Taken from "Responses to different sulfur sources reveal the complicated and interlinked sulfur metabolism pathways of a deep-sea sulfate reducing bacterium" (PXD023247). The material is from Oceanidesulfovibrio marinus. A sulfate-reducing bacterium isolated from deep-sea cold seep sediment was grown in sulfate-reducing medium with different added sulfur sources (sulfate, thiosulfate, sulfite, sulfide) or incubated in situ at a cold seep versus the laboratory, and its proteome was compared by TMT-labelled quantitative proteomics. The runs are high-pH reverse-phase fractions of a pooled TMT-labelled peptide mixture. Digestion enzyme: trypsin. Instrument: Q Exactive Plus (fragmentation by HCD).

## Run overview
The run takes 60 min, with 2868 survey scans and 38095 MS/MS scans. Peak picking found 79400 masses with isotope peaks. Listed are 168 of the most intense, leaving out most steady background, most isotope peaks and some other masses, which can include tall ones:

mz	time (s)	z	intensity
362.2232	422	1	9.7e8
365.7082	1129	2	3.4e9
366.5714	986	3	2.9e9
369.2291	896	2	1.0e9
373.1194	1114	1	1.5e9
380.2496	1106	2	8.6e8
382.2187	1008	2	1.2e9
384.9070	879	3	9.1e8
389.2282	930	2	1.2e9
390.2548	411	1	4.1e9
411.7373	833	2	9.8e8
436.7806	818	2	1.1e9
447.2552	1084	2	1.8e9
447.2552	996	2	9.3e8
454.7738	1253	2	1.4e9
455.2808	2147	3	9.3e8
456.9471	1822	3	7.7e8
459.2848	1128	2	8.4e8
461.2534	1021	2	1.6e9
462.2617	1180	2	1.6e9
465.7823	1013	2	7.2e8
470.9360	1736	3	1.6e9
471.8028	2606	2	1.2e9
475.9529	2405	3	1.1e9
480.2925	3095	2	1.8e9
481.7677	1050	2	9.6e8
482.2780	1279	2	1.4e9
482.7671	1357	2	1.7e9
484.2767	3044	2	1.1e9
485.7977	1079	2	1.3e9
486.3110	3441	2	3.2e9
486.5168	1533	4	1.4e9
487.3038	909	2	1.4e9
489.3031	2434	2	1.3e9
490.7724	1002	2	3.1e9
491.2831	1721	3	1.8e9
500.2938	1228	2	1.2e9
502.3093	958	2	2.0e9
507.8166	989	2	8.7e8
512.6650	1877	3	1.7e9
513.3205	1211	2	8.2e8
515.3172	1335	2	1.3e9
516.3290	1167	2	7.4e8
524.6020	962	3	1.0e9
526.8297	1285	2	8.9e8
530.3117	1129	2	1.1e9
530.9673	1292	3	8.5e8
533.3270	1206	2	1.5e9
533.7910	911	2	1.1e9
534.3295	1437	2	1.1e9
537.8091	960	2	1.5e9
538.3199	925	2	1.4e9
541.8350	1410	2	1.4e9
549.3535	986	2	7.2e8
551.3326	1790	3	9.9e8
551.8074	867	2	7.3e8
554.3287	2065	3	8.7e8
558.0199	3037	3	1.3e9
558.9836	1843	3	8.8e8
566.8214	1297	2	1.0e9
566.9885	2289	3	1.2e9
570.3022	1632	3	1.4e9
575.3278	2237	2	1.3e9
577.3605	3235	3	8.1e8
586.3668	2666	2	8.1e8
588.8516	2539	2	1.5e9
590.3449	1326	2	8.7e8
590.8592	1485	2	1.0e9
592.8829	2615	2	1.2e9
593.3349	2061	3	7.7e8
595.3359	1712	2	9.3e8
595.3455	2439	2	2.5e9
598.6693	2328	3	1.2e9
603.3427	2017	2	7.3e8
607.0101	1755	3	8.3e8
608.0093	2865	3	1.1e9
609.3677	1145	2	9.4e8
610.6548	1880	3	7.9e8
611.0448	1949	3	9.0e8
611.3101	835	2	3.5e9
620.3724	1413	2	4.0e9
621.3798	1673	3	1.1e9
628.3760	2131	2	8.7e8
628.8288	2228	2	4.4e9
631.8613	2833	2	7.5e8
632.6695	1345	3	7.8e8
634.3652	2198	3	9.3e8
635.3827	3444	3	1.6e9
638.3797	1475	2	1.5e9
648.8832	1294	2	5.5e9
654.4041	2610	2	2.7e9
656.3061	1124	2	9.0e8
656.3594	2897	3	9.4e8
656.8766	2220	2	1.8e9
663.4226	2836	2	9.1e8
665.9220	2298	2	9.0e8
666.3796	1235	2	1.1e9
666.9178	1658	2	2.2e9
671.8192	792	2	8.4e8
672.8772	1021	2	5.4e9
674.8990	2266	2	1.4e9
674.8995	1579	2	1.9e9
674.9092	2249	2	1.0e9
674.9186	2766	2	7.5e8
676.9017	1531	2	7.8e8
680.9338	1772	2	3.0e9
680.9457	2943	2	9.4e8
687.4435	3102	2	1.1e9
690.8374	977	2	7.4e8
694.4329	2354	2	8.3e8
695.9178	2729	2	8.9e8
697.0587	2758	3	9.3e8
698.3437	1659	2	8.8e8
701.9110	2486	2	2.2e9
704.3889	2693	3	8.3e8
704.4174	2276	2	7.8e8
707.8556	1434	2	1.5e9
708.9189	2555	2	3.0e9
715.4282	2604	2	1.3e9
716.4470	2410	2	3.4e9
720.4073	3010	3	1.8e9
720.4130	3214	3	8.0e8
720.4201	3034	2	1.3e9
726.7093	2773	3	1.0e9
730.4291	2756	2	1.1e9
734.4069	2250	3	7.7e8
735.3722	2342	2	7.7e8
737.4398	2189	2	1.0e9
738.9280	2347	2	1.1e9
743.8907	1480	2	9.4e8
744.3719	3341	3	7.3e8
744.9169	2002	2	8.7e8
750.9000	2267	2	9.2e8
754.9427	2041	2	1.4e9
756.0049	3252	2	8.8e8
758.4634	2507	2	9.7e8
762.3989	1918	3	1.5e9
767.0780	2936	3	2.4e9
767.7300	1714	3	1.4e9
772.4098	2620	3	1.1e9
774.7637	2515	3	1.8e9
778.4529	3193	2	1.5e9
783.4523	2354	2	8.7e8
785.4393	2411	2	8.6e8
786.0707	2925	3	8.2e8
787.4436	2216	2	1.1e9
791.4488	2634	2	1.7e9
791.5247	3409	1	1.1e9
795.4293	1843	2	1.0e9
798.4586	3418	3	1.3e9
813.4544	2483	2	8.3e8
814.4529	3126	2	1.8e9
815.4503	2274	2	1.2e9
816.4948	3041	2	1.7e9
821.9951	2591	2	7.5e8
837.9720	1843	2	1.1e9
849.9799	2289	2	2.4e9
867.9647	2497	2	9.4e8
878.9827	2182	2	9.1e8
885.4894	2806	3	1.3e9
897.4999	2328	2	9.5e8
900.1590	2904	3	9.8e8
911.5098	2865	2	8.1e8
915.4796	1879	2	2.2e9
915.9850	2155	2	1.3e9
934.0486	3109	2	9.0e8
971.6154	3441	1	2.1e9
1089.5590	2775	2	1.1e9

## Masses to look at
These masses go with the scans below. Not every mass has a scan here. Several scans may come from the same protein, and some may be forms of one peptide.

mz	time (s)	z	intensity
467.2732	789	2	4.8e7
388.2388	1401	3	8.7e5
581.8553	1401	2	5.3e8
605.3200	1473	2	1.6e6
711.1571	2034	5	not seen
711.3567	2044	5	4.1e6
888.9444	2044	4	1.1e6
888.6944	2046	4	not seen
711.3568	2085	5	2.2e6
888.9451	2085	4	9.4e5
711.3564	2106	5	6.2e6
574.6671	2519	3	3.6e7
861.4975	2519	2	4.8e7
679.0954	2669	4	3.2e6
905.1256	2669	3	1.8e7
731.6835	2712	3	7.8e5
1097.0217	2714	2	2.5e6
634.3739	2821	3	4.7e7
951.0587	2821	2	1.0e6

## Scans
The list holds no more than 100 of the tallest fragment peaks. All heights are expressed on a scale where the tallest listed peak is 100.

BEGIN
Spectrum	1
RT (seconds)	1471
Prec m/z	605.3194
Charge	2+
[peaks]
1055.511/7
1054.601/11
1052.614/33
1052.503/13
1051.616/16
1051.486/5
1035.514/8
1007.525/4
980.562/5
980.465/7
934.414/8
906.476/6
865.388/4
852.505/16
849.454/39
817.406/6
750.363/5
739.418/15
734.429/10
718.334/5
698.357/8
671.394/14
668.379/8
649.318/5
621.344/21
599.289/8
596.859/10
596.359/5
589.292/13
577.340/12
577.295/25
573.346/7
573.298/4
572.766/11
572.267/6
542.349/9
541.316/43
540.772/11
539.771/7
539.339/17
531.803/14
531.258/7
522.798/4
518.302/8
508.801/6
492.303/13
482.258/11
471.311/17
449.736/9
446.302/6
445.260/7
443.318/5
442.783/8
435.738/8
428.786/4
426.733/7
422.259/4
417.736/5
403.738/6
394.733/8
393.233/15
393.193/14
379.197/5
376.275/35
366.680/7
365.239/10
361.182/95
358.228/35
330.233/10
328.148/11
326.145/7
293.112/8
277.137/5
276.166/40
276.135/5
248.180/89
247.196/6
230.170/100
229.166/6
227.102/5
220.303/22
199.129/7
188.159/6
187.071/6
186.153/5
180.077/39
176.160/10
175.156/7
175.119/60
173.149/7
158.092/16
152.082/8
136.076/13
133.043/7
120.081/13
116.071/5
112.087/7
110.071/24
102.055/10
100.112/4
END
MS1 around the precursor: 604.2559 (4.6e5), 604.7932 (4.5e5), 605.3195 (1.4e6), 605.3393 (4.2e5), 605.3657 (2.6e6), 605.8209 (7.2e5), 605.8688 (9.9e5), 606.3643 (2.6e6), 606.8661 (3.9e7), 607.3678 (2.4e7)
Ion assignments:
mz,ion
175.12,y1
361.18,y3
589.29,y5
718.33,y6
817.41,y7
393.23,b1
492.30,b2
621.34,b3
734.43,b4
849.45,b5
906.48,b6
1035.51,b7
158.09,y1-NH3
572.27,y5-NH3
365.24,a1
1007.53,a7
102.06,imm(E)
112.09,imm(R-NH3)
136.08,imm(Y)
230.17,cleaved tag
Best match: (tmt)-YVELDGER (99%)
From: Adenylate kinase (adk, A0A6P1ZIH6)

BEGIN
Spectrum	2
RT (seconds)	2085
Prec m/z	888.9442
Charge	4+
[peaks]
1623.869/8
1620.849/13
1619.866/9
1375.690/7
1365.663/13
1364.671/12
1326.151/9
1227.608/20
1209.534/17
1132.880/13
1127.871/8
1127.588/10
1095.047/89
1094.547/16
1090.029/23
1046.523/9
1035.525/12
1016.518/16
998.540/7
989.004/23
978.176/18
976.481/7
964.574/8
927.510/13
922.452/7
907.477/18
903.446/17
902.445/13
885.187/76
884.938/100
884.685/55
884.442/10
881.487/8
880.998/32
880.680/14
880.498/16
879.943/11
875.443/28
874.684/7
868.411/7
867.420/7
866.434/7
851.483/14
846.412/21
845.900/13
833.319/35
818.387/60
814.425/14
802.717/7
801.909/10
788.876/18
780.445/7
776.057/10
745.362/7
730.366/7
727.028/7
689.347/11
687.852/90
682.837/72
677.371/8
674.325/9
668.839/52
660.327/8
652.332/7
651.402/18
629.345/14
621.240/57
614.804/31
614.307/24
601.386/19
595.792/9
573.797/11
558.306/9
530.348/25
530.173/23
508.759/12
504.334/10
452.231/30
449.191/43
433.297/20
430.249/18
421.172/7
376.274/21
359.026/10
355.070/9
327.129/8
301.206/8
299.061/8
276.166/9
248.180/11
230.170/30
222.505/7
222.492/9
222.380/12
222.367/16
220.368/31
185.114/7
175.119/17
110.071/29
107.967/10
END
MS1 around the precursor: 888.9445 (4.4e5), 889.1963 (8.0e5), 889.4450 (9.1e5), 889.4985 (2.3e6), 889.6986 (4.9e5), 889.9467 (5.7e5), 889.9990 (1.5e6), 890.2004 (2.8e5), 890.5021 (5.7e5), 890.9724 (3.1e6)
Ion assignments:
mz,ion
175.12,y1
449.19,y3
621.24,y5
833.32,y7
595.79,y8++
652.33,y9++
687.85,y10++
745.36,y11++
801.91,y12++
875.44,y13++
989.00,y15++
1046.52,y16++
1095.05,y17++
730.37,y17+++
776.06,y18+++
846.41,y20+++
1326.15,y21++
884.44,y21+++
922.45,y22+++
1016.52,b6
508.76,b6++
1227.61,b8
614.31,b8++
1364.67,b9
682.84,b9++
788.88,b11++
845.90,b12++
902.45,b13++
1090.03,b16++
727.03,b16+++
907.48,b19+++
978.18,b21+++
1035.53,b23+++
866.43,y13-H2O++
674.33,b9-NH3++
884.69,precursor-NH3++++
327.13,internal-PN(deam)N
110.07,imm(H)
230.17,cleaved tag
614.80,b8++ iso1
884.94,precursor-NH3++++ iso1
885.19,precursor-NH3++++ iso2
1365.66,b9 iso1
Best match: (tmt)-RLC(cam)ENNPNHPN(deam)NIFIDAIK(tmt)PDGDNC(cam)R (98%)
From: Adenylate kinase (adk, A0A6P1ZIH6)

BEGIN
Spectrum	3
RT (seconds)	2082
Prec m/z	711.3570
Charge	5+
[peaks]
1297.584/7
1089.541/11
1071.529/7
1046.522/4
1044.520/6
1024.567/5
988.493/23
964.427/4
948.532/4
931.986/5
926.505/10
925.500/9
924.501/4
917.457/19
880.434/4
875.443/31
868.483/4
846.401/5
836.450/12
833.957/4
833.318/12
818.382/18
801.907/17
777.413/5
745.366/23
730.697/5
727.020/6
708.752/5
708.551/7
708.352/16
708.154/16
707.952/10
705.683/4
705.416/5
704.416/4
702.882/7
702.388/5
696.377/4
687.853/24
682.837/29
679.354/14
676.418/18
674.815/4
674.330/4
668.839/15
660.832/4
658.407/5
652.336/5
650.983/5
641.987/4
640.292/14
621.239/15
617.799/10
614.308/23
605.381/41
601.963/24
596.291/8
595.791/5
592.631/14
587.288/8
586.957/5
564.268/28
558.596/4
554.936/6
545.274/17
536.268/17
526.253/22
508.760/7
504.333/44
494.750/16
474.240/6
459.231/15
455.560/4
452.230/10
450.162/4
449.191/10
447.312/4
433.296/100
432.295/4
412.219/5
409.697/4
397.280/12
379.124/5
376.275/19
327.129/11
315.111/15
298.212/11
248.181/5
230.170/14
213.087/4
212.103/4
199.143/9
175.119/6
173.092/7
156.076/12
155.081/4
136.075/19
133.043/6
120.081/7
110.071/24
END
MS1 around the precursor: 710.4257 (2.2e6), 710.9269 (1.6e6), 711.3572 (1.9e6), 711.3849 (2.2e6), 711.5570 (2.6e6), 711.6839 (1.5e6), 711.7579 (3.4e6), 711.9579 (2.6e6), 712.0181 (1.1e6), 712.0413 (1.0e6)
Ion assignments:
mz,ion
175.12,y1
449.19,y3
621.24,y5
833.32,y7
595.79,y8++
652.34,y9++
687.85,y10++
745.37,y11++
801.91,y12++
875.44,y13++
931.99,y14++
1046.52,y16++
508.76,b6++
614.31,b8++
682.84,b9++
455.56,b9+++
564.27,b12+++
601.96,b13+++
650.98,b14+++
727.02,b16+++
674.33,b9-NH3++
707.95,precursor-NH3^5
327.13,internal-PNN(deam)
110.07,imm(H)
120.08,imm(F)
133.04,imm(C(cam))
230.17,cleaved tag
596.29,y8++ iso1
708.15,precursor-NH3^5 iso1
708.35,precursor-NH3^5 iso2
708.55,precursor-NH3^5 iso3
Best match: (tmt)-RLC(cam)ENNPNHPNN(deam)IFIDAIK(tmt)PDGDNC(cam)R (45%) or (tmt)-RLC(cam)ENNPNHPN(deam)NIFIDAIK(tmt)PDGDNC(cam)R (35%) or (tmt)-RLC(cam)ENNPNHPNNIFIDAIK(tmt)PDGDNC(cam)R with an M+1 precursor (15%)
From: Adenylate kinase (adk, A0A6P1ZIH6)

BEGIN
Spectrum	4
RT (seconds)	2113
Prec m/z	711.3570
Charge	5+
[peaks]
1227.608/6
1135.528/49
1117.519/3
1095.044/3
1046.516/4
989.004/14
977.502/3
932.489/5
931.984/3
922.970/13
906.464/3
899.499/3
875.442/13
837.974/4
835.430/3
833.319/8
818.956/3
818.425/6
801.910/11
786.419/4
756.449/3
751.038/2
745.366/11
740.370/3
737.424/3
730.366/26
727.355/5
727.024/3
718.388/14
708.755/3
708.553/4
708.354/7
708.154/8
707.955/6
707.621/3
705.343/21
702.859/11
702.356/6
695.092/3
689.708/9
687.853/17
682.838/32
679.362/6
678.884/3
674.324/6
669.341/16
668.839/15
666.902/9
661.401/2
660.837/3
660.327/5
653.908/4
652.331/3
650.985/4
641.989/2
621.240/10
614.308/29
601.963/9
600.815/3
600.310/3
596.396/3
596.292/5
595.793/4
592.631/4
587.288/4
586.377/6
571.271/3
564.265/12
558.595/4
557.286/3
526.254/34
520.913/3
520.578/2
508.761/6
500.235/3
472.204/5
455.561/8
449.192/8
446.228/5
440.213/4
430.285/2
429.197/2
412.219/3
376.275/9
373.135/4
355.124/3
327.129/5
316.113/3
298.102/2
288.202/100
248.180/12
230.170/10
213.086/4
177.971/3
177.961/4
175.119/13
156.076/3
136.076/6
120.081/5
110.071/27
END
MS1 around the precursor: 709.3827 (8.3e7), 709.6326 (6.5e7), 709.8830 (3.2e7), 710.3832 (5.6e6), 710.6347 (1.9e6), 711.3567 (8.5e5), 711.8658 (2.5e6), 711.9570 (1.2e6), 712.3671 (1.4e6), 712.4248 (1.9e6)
Same neutral mass as scan 2, at another charge and at about the same time. Recurring here: scan 2's y10++, y11++, y12++, y13++, y15++, y16++, y17++ and y17+++.
Ion assignments:
mz,ion
175.12,y1
449.19,y3
621.24,y5
833.32,y7
595.79,y8++
652.33,y9++
687.85,y10++
745.37,y11++
801.91,y12++
875.44,y13++
931.98,y14++
989.00,y15++
1046.52,y16++
1095.04,y17++
730.37,y17+++
508.76,b6++
557.29,b7++
1227.61,b8
614.31,b8++
682.84,b9++
455.56,b9+++
526.25,b11+++
564.27,b12+++
601.96,b13+++
650.99,b14+++
727.02,b16+++
674.32,b9-NH3++
707.96,precursor-NH3^5
213.09,internal-PN(deam)
327.13,internal-PN(deam)N
440.21,internal-PN(deam)NI
110.07,imm(H)
120.08,imm(F)
230.17,cleaved tag
596.29,y8++ iso1
708.15,precursor-NH3^5 iso1
708.35,precursor-NH3^5 iso2
708.55,precursor-NH3^5 iso3
727.36,b16+++ iso1
932.49,y14++ iso1
Best match: (tmt)-RLC(cam)ENNPNHPN(deam)NIFIDAIK(tmt)PDGDNC(cam)R (80%) or (tmt)-RLC(cam)ENNPNHPNN(deam)IFIDAIK(tmt)PDGDNC(cam)R (15%)
Too few site-determining ions to place the modification firmly.
From: Adenylate kinase (adk, A0A6P1ZIH6)

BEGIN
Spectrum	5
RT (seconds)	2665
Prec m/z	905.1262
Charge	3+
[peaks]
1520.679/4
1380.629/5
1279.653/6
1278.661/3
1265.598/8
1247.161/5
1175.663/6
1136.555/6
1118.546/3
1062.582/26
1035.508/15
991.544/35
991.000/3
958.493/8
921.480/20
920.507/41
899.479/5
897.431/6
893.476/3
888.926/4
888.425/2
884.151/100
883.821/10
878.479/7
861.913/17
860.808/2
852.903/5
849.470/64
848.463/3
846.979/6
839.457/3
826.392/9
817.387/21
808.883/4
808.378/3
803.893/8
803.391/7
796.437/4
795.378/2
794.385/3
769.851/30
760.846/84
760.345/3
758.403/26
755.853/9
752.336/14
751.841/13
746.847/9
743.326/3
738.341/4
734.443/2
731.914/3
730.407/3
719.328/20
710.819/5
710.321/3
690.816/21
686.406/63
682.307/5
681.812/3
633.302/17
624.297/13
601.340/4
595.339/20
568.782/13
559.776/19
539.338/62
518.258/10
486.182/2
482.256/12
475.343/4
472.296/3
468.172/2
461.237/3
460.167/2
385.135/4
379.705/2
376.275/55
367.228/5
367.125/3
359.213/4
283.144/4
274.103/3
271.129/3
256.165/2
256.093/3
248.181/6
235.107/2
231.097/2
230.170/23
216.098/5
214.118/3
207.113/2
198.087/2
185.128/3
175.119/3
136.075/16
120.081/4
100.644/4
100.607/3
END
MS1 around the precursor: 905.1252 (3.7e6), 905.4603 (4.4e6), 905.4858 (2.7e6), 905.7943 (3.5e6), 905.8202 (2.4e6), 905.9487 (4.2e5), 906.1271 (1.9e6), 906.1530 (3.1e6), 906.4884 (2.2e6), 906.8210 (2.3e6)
Ion assignments:
mz,ion
376.28,y1
539.34,y2
686.41,y3
849.47,y4
920.51,y5
991.54,y6
1062.58,y7
1175.66,y8
367.23,b1
482.26,b2
595.34,b3
758.40,b4
379.71,b4++
461.24,b5++
1035.51,b6
518.26,b6++
1136.56,b7
568.78,b7++
1265.60,b8
633.30,b8++
1380.63,b9
690.82,b9++
719.33,b10++
769.85,b11++
826.39,b12++
861.91,b13++
897.43,b14++
1118.55,b7-H2O
559.78,b7-H2O++
624.30,b8-H2O++
681.81,b9-H2O++
682.31,b9-NH3++
710.32,b10-H2O++
710.82,b10-NH3++
1520.68,b11-H2O
760.85,b11-H2O++
817.39,b12-H2O++
852.90,b13-H2O++
888.43,b14-H2O++
730.41,a4
185.13,internal-LA
198.09,internal-NT-H2O
207.11,internal-AY-CO
214.12,internal-AAA
216.10,internal-NT
231.10,internal-TE
235.11,internal-AY
256.09,internal-DGT-H2O
256.17,internal-LAA
274.10,internal-DGT
460.17,internal-NTED
120.08,imm(F)
136.08,imm(Y)
230.17,cleaved tag
888.93,b14-H2O++ iso1
Best match: (tmt)-HDIYYNTEDGTLAAAYFYK(tmt) (99%)
From: Adenylate kinase (adk, A0A6P1ZIH6)

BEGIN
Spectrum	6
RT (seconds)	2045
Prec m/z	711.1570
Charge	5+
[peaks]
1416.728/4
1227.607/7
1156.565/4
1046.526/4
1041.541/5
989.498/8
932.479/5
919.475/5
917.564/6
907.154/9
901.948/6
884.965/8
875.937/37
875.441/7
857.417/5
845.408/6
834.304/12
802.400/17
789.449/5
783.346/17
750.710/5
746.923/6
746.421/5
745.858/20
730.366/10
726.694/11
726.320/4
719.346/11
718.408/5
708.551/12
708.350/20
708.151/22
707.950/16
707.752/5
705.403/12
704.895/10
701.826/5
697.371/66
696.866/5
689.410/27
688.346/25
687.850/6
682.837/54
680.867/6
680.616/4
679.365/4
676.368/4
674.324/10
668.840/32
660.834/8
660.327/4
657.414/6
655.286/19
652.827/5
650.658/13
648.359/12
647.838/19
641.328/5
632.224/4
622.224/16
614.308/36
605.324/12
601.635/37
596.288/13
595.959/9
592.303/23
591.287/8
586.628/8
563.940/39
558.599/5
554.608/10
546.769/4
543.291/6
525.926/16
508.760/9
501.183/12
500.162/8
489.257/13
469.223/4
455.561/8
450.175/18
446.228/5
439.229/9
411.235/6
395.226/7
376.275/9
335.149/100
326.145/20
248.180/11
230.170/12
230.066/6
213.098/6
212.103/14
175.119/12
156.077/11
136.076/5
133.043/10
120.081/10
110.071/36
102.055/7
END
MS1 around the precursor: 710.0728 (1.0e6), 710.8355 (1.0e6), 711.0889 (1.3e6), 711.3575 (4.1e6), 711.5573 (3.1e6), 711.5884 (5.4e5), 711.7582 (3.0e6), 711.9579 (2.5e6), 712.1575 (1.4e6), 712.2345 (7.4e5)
Relative to scan 2, this peptide measures about 1.00 Da lighter. Shared peaks include scan 2's b6++, b8, b8++, b9++, y1, y10++ and y13++. Moved by the same mass, divided by the ion's charge: scan 2's b12++ to 845.41, b13++ to 901.95, b16+++ to 726.69, b19+++ to 907.15.
Ion assignments:
mz,ion
175.12,y1
335.15,y2
687.85,y10++
875.44,y13++
508.76,b6++
1227.61,b8
614.31,b8++
682.84,b9++
455.56,b9+++
525.93,b11+++
845.41,b12++
563.94,b12+++
901.95,b13++
601.64,b13+++
650.66,b14+++
688.35,b15+++
726.69,b16+++
907.15,b19+++
674.32,b9-NH3++
707.75,precursor-NH3^5
326.15,internal-NNP
439.23,internal-PNNI
657.41,internal-DAIK(tmt)
102.06,imm(E)
110.07,imm(H)
120.08,imm(F)
133.04,imm(C(cam))
230.17,cleaved tag
707.95,precursor-NH3^5 iso1
708.15,precursor-NH3^5 iso2
708.35,precursor-NH3^5 iso3
Best match: (tmt)-RLC(cam)ENNPNHPNNIFIDAIK(tmt)PDGDNC(cam)R (85%)
From: Adenylate kinase (adk, A0A6P1ZIH6)

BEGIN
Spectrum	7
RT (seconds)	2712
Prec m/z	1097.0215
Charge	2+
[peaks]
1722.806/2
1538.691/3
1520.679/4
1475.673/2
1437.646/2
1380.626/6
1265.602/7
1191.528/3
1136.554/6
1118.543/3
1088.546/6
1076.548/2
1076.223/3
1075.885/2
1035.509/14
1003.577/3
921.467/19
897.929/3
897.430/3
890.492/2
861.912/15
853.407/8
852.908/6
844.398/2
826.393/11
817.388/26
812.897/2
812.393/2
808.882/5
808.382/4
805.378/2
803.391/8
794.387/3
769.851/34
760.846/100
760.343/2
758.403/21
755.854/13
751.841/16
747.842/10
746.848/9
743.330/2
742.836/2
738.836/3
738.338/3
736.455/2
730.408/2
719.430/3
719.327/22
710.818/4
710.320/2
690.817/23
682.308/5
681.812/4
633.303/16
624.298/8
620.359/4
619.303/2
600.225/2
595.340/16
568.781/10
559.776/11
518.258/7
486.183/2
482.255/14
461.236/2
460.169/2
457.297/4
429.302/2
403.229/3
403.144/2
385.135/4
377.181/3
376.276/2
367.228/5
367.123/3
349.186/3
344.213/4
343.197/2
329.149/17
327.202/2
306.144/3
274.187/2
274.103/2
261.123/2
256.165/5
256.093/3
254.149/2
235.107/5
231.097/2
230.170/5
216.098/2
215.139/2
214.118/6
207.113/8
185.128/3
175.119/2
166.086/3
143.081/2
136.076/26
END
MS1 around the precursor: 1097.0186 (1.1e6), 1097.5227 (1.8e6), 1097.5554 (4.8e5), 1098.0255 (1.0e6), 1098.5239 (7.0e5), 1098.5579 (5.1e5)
Relative to scan 5, the neutral mass is about 520.33 Da lighter. Recurring here: that scan's b8++, b9, b9++, b10++, b11++, b12++, b13++ and b14++. Moved by the same mass: scan 5's y4 to 329.15 (y2 here).
Ion assignments:
mz,ion
166.09,y1
329.15,y2
367.23,b1
482.26,b2
595.34,b3
758.40,b4
921.47,b5
1035.51,b6
1136.55,b7
1265.60,b8
633.30,b8++
1380.63,b9
690.82,b9++
1437.65,b10
719.33,b10++
1538.69,b11
769.85,b11++
826.39,b12++
1722.81,b13
861.91,b13++
897.43,b14++
1118.54,b7-H2O
624.30,b8-H2O++
681.81,b9-H2O++
682.31,b9-NH3++
710.32,b10-H2O++
710.82,b10-NH3++
1520.68,b11-H2O
760.85,b11-H2O++
817.39,b12-H2O++
852.91,b13-H2O++
730.41,a4
143.08,internal-AA
185.13,internal-LA
207.11,internal-AY-CO
214.12,internal-AAA
215.14,internal-TL
216.10,internal-NT
231.10,internal-TE
235.11,internal-AY
256.09,internal-DGT-H2O
256.17,internal-LAA
274.10,internal-DGT
306.14,internal-AAY
327.20,internal-LAAA
343.20,internal-GTLA
377.18,internal-AAAY
403.14,internal-TEDG
460.17,internal-NTED
136.08,imm(Y)
230.17,cleaved tag
853.41,b13-H2O++ iso1
897.93,b14++ iso1
Best match: (tmt)-HDIYYNTEDGTLAAAYF (99%)
From: Adenylate kinase (adk, A0A6P1ZIH6)

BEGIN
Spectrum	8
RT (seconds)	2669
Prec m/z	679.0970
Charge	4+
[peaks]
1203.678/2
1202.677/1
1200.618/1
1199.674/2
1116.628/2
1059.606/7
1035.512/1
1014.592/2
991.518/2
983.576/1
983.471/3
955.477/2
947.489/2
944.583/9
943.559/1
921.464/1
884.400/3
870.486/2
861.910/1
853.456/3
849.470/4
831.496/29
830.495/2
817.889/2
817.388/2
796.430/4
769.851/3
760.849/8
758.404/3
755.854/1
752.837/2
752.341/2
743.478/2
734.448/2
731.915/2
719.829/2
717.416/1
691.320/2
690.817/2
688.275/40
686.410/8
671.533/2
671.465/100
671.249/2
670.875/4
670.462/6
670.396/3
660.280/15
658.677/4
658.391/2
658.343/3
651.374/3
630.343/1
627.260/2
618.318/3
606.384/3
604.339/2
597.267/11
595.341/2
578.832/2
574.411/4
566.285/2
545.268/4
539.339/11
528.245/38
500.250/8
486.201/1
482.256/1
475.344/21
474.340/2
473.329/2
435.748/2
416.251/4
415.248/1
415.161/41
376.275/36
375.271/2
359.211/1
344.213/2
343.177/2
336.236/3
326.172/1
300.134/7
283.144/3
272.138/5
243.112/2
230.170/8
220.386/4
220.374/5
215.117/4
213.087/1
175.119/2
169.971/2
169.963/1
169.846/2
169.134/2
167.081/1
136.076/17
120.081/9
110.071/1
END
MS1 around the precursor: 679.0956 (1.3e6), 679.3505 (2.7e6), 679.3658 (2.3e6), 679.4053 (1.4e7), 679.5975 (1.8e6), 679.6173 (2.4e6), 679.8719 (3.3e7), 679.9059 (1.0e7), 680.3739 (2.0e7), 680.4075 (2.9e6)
The same neutral mass as scan 5, at another charge and at about the same time. Recurring here: scan 5's b6, b9++, b11++, b13++, y1, y2, y3 and y4.
Ion assignments:
mz,ion
376.28,y1
539.34,y2
686.41,y3
849.47,y4
482.26,b2
595.34,b3
758.40,b4
921.46,b5
1035.51,b6
690.82,b9++
769.85,b11++
861.91,b13++
630.34,y9-NH3++
760.85,b11-H2O++
817.39,b12-H2O++
110.07,imm(H)
120.08,imm(F)
136.08,imm(Y)
230.17,cleaved tag
691.32,b9++ iso1
817.89,b12-H2O++ iso1
Best match: (tmt)-HDIYYNTEDGTLAAAYFYK(tmt) (99%)
From: Adenylate kinase (adk, A0A6P1ZIH6)

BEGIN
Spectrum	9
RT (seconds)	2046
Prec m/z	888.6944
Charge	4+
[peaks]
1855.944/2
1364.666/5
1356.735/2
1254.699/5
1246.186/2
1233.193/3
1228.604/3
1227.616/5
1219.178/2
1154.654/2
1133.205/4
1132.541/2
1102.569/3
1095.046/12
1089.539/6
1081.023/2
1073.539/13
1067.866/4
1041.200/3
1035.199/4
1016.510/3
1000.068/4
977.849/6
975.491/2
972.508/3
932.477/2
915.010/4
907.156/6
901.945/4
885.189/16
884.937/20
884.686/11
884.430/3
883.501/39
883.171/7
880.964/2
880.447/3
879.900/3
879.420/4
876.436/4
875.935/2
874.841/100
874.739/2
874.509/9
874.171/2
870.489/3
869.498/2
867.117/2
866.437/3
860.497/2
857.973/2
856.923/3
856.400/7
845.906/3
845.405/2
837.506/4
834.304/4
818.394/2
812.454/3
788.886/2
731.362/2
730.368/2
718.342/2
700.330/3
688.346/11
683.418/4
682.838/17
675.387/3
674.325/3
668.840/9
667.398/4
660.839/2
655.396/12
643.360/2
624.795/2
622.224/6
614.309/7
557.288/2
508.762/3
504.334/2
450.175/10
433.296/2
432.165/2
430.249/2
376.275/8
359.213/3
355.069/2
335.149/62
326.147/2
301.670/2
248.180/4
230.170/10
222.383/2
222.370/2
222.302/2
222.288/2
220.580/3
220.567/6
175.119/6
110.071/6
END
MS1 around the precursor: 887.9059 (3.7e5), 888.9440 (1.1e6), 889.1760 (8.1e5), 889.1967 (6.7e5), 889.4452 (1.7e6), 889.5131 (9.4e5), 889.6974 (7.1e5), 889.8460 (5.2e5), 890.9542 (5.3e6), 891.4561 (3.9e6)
The same neutral mass as scan 6, in a different charge state and at about the same time. Shared peaks include that scan's b8++, b9++, b12++, b13++, b15+++, b19+++, y1 and y2.
Ion assignments:
mz,ion
175.12,y1
335.15,y2
1016.51,b6
508.76,b6++
557.29,b7++
1227.62,b8
614.31,b8++
1364.67,b9
682.84,b9++
731.36,b10++
845.41,b12++
901.95,b13++
975.49,b14++
688.35,b15+++
1089.54,b16++
907.16,b19+++
977.85,b21+++
1035.20,b23+++
432.17,y3-NH3
866.44,y13-H2O++
674.33,b9-NH3++
1081.02,b16-NH3++
884.43,precursor-NH3++++
326.15,internal-NNP
110.07,imm(H)
230.17,cleaved tag
845.91,b12++ iso1
884.69,precursor-NH3++++ iso1
884.94,precursor-NH3++++ iso2
885.19,precursor-NH3++++ iso3
Best match: (tmt)-RLC(cam)ENNPNHPNNIFIDAIK(tmt)PDGDNC(cam)R (99%)
From: Adenylate kinase (adk, A0A6P1ZIH6)

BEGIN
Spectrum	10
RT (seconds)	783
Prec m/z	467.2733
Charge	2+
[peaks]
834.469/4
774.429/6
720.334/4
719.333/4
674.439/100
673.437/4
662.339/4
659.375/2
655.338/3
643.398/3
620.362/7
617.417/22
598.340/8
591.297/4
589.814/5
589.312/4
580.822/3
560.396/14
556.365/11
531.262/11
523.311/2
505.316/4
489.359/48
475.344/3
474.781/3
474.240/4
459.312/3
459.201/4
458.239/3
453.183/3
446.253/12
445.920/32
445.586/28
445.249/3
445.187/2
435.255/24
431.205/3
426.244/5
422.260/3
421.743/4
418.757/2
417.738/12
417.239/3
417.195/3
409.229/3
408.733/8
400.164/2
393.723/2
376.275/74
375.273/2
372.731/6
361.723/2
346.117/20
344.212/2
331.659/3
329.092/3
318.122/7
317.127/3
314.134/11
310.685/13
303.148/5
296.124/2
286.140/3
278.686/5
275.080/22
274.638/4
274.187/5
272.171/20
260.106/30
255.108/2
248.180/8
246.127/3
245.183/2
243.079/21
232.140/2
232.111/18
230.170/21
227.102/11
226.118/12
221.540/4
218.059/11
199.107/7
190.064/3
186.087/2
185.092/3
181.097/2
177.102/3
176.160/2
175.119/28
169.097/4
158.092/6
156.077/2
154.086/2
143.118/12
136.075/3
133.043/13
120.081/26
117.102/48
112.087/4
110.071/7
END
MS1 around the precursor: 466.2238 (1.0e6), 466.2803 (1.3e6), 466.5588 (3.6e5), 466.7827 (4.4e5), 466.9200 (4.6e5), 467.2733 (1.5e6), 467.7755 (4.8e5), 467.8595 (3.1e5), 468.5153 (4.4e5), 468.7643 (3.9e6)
Ion assignments:
mz,ion
376.28,y1
489.36,y2
560.40,y3
617.42,y4
674.44,y5
834.47,y6
417.74,y6++
260.11,b2
317.13,b3
445.19,b5
409.23,y6-NH3++
232.11,a2
186.09,internal-GGA
275.08,internal-C(cam)GG
346.12,internal-C(cam)GGA
133.04,imm(C(cam))
230.17,cleaved tag
Best match: VC(cam)GGALK(tmt) (99%)
From: Adenylate kinase (adk, A0A6P1ZIH6)

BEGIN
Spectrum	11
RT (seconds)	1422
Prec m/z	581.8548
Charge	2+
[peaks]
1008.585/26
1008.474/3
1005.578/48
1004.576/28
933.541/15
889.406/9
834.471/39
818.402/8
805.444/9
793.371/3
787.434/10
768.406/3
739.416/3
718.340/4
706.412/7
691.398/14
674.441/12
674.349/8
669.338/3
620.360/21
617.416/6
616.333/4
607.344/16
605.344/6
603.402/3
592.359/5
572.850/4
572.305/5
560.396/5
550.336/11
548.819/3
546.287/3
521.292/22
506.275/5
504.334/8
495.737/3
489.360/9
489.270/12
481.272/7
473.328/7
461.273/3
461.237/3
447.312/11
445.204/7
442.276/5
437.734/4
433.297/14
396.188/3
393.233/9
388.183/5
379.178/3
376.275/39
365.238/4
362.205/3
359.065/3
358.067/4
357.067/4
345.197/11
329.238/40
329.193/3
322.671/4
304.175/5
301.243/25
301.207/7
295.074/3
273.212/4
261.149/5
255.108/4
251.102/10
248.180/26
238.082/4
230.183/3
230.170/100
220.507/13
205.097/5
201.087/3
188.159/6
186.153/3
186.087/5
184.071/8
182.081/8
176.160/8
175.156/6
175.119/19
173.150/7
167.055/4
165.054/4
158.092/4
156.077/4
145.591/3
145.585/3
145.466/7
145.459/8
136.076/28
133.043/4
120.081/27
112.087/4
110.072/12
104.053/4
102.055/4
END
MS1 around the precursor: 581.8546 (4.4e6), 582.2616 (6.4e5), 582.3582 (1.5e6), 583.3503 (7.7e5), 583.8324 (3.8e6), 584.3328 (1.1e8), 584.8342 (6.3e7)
Relative to scan 10, this peptide measures about 229.16 Da heavier. The peaks in common include scan 10's y1, y2, y3, y4, y5 and y6. Shifted by that mass: that scan's b2 to 489.27, b3 to 546.29, b5 to 674.35.
Ion assignments:
mz,ion
376.28,y1
489.36,y2
560.40,y3
617.42,y4
674.44,y5
834.47,y6
329.24,b1
489.27,b2
546.29,b3
674.35,b5
787.43,b6
301.24,a1
461.27,a2
572.85,precursor-H2O++
186.09,internal-GGA
133.04,imm(C(cam))
230.17,cleaved tag
Best match: (tmt)-VC(cam)GGALK(tmt) (99%)
From: Adenylate kinase (adk, A0A6P1ZIH6)

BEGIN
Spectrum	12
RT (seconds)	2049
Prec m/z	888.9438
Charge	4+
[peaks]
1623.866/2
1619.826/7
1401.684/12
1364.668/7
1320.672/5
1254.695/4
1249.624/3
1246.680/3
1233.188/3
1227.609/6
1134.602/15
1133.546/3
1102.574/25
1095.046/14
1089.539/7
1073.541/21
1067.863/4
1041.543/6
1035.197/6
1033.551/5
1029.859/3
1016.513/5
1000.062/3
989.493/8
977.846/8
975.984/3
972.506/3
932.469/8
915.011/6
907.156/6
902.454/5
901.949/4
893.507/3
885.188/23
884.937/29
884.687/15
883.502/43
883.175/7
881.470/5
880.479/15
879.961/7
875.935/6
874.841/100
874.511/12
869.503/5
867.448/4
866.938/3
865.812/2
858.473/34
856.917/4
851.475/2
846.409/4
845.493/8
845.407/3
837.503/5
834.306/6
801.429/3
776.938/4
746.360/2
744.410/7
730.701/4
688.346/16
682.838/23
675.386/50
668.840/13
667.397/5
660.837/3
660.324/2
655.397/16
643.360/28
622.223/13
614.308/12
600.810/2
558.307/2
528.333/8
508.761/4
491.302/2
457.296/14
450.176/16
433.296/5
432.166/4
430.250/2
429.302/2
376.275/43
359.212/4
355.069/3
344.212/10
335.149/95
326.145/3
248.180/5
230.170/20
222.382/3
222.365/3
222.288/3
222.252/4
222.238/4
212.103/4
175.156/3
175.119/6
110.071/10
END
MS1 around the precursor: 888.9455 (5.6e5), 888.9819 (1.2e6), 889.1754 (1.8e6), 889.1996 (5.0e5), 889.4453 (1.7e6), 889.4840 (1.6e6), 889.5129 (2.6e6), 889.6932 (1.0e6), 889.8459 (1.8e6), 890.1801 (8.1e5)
The same precursor as scan 2. A modification may sit on another residue here, which would move the fragments between the two sites. Recurring here: that scan's b6, b6++, b8, b8++, b9, b9++, y1 and y17++.
Ion assignments:
mz,ion
175.12,y1
335.15,y2
450.18,y3
622.22,y5
834.31,y7
688.35,y10++
875.94,y13++
932.47,y14++
989.49,y15++
1095.05,y17++
1016.51,b6
508.76,b6++
1227.61,b8
614.31,b8++
1364.67,b9
682.84,b9++
845.41,b12++
901.95,b13++
1089.54,b16++
907.16,b19+++
977.85,b21+++
1035.20,b23+++
1073.54,b24+++
432.17,y3-H2O
884.69,precursor-NH3++++
326.15,internal-NNP
110.07,imm(H)
230.17,cleaved tag
884.94,precursor-NH3++++ iso1
885.19,precursor-NH3++++ iso2
902.45,b13++ iso1
Best match: (tmt)-RLC(cam)ENNPNHPNNIFIDAIK(tmt)PDGDN(deam)C(cam)R (99%)
From: Adenylate kinase (adk, A0A6P1ZIH6)

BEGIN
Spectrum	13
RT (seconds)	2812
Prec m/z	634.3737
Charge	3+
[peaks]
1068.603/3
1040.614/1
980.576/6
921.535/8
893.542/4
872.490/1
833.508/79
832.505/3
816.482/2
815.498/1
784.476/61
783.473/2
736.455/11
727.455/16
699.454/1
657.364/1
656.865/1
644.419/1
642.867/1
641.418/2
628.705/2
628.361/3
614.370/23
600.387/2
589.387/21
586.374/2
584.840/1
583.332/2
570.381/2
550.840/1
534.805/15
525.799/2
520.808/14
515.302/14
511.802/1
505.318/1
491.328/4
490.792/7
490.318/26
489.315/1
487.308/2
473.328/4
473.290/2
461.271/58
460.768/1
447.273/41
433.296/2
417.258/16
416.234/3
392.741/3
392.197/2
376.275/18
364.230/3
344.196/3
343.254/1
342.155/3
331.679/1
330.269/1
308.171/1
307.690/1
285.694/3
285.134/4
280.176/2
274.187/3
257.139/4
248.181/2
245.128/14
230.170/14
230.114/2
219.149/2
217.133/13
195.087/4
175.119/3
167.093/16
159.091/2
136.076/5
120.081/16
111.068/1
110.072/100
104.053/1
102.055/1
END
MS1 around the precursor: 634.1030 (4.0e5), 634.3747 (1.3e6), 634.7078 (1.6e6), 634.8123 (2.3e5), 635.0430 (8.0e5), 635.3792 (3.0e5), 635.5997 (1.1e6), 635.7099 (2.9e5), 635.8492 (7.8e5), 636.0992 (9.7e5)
Ion assignments:
mz,ion
376.28,y1
490.32,y2
589.39,y3
736.46,y4
833.51,y5
417.26,y5++
980.58,y6
490.79,y6++
416.23,b2
515.30,b3
614.37,b4
727.46,b5
784.48,b6
921.54,b7
461.27,b7++
1068.60,b8
534.81,b8++
583.33,b9++
656.87,b10++
473.29,y2-NH3
816.48,y5-NH3
525.80,b8-H2O++
487.31,a3
586.37,a4
699.45,a5
893.54,a7
1040.61,a8
167.09,internal-GH-CO
195.09,internal-GH
217.13,internal-FP-CO
245.13,internal-FP
257.14,internal-HF-CO
285.13,internal-HF
308.17,internal-IGH
342.16,internal-GHF
344.20,internal-PFV
392.20,internal-FPF
110.07,imm(H)
120.08,imm(F)
230.17,cleaved tag
657.36,b10++ iso1
Best match: (tmt)-DAVVIGHFPFVNK(tmt) (99%)
From: Putative heavy-metal chelation domain-containing protein (E8L03_06370, A0ABX6NE22)

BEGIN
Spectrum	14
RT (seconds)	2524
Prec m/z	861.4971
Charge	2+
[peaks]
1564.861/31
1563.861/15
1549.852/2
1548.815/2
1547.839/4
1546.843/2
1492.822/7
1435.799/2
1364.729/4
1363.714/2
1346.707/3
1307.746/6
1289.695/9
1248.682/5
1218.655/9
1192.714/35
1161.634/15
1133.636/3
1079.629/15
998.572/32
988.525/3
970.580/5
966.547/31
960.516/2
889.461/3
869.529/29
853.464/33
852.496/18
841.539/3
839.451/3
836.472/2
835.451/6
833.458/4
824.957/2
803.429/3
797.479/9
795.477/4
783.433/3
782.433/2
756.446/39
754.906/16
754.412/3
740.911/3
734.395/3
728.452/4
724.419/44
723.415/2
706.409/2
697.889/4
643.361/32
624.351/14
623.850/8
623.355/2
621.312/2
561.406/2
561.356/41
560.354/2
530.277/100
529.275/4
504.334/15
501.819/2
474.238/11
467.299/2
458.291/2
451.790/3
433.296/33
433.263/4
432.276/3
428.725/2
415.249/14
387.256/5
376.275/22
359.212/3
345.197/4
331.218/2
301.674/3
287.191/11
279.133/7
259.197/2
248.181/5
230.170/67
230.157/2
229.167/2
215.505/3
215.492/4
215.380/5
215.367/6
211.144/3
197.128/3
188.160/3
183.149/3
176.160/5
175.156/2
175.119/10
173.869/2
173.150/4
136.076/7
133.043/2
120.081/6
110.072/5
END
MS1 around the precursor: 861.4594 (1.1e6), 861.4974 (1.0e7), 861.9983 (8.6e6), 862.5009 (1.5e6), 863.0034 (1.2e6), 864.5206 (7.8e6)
Ion assignments:
mz,ion
376.28,y1
433.30,y2
504.33,y3
561.36,y4
724.42,y5
853.46,y6
966.55,y7
1079.63,y8
1192.71,y9
1307.75,y10
1435.80,y11
287.19,b1
415.25,b2
530.28,b3
643.36,b4
756.45,b5
869.53,b6
998.57,b7
1161.63,b8
1218.66,b9
1289.70,b10
1346.71,b11
835.45,y6-H2O
259.20,a1
387.26,a2
728.45,a5
841.54,a6
970.58,a7
1133.64,a8
852.50,precursor-H2O++
136.08,imm(Y)
230.17,cleaved tag
Best match: (tmt)-GQDLLLEYGAGK(tmt) (99%)
From: Putative heavy-metal chelation domain-containing protein (E8L03_06370, A0ABX6NE22)

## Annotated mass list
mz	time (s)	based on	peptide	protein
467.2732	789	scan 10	VC(cam)GGALK(tmt)	adk
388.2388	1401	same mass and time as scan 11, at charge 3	(tmt)-VC(cam)GGALK(tmt)	adk
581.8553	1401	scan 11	(tmt)-VC(cam)GGALK(tmt)	adk
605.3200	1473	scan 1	(tmt)-YVELDGER	adk
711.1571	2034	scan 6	(tmt)-RLC(cam)ENNPNHPNNIFIDAIK(tmt)PDGDNC(cam)R	adk
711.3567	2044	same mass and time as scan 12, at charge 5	(tmt)-RLC(cam)ENNPNHPNNIFIDAIK(tmt)PDGDN(deam)C(cam)R	adk
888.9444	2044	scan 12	(tmt)-RLC(cam)ENNPNHPNNIFIDAIK(tmt)PDGDN(deam)C(cam)R	adk
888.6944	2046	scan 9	(tmt)-RLC(cam)ENNPNHPNNIFIDAIK(tmt)PDGDNC(cam)R	adk
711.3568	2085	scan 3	(tmt)-RLC(cam)ENNPNHPNN(deam)IFIDAIK(tmt)PDGDNC(cam)R (modification uncertain)	adk
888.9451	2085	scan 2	(tmt)-RLC(cam)ENNPNHPN(deam)NIFIDAIK(tmt)PDGDNC(cam)R	adk
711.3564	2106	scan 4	(tmt)-RLC(cam)ENNPNHPN(deam)NIFIDAIK(tmt)PDGDNC(cam)R (site uncertain)	adk
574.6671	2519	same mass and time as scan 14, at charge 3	(tmt)-GQDLLLEYGAGK(tmt)	Putative heavy-metal chelation domain-containing protein (A0ABX6NE22)
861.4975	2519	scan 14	(tmt)-GQDLLLEYGAGK(tmt)	Putative heavy-metal chelation domain-containing protein (A0ABX6NE22)
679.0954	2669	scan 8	(tmt)-HDIYYNTEDGTLAAAYFYK(tmt)	adk
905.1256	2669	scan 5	(tmt)-HDIYYNTEDGTLAAAYFYK(tmt)	adk
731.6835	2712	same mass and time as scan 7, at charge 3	(tmt)-HDIYYNTEDGTLAAAYF	adk
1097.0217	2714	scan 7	(tmt)-HDIYYNTEDGTLAAAYF	adk
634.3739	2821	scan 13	(tmt)-DAVVIGHFPFVNK(tmt)	Putative heavy-metal chelation domain-containing protein (A0ABX6NE22)
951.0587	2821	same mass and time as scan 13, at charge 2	(tmt)-DAVVIGHFPFVNK(tmt)	Putative heavy-metal chelation domain-containing protein (A0ABX6NE22)

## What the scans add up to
- Scans 1, 2, 3, 4, 5, 6, 7, 8, 9, 10, 11 and 12: 5 peptides of Adenylate kinase (adk, A0A6P1ZIH6). These scans cover residues 127-159, 174-192 and 202-209 of its 223 residues.
- Scans 13 and 14: 2 peptides of Putative heavy-metal chelation domain-containing protein (E8L03_06370, A0ABX6NE22). These scans cover residues 121-145 of its 263 residues.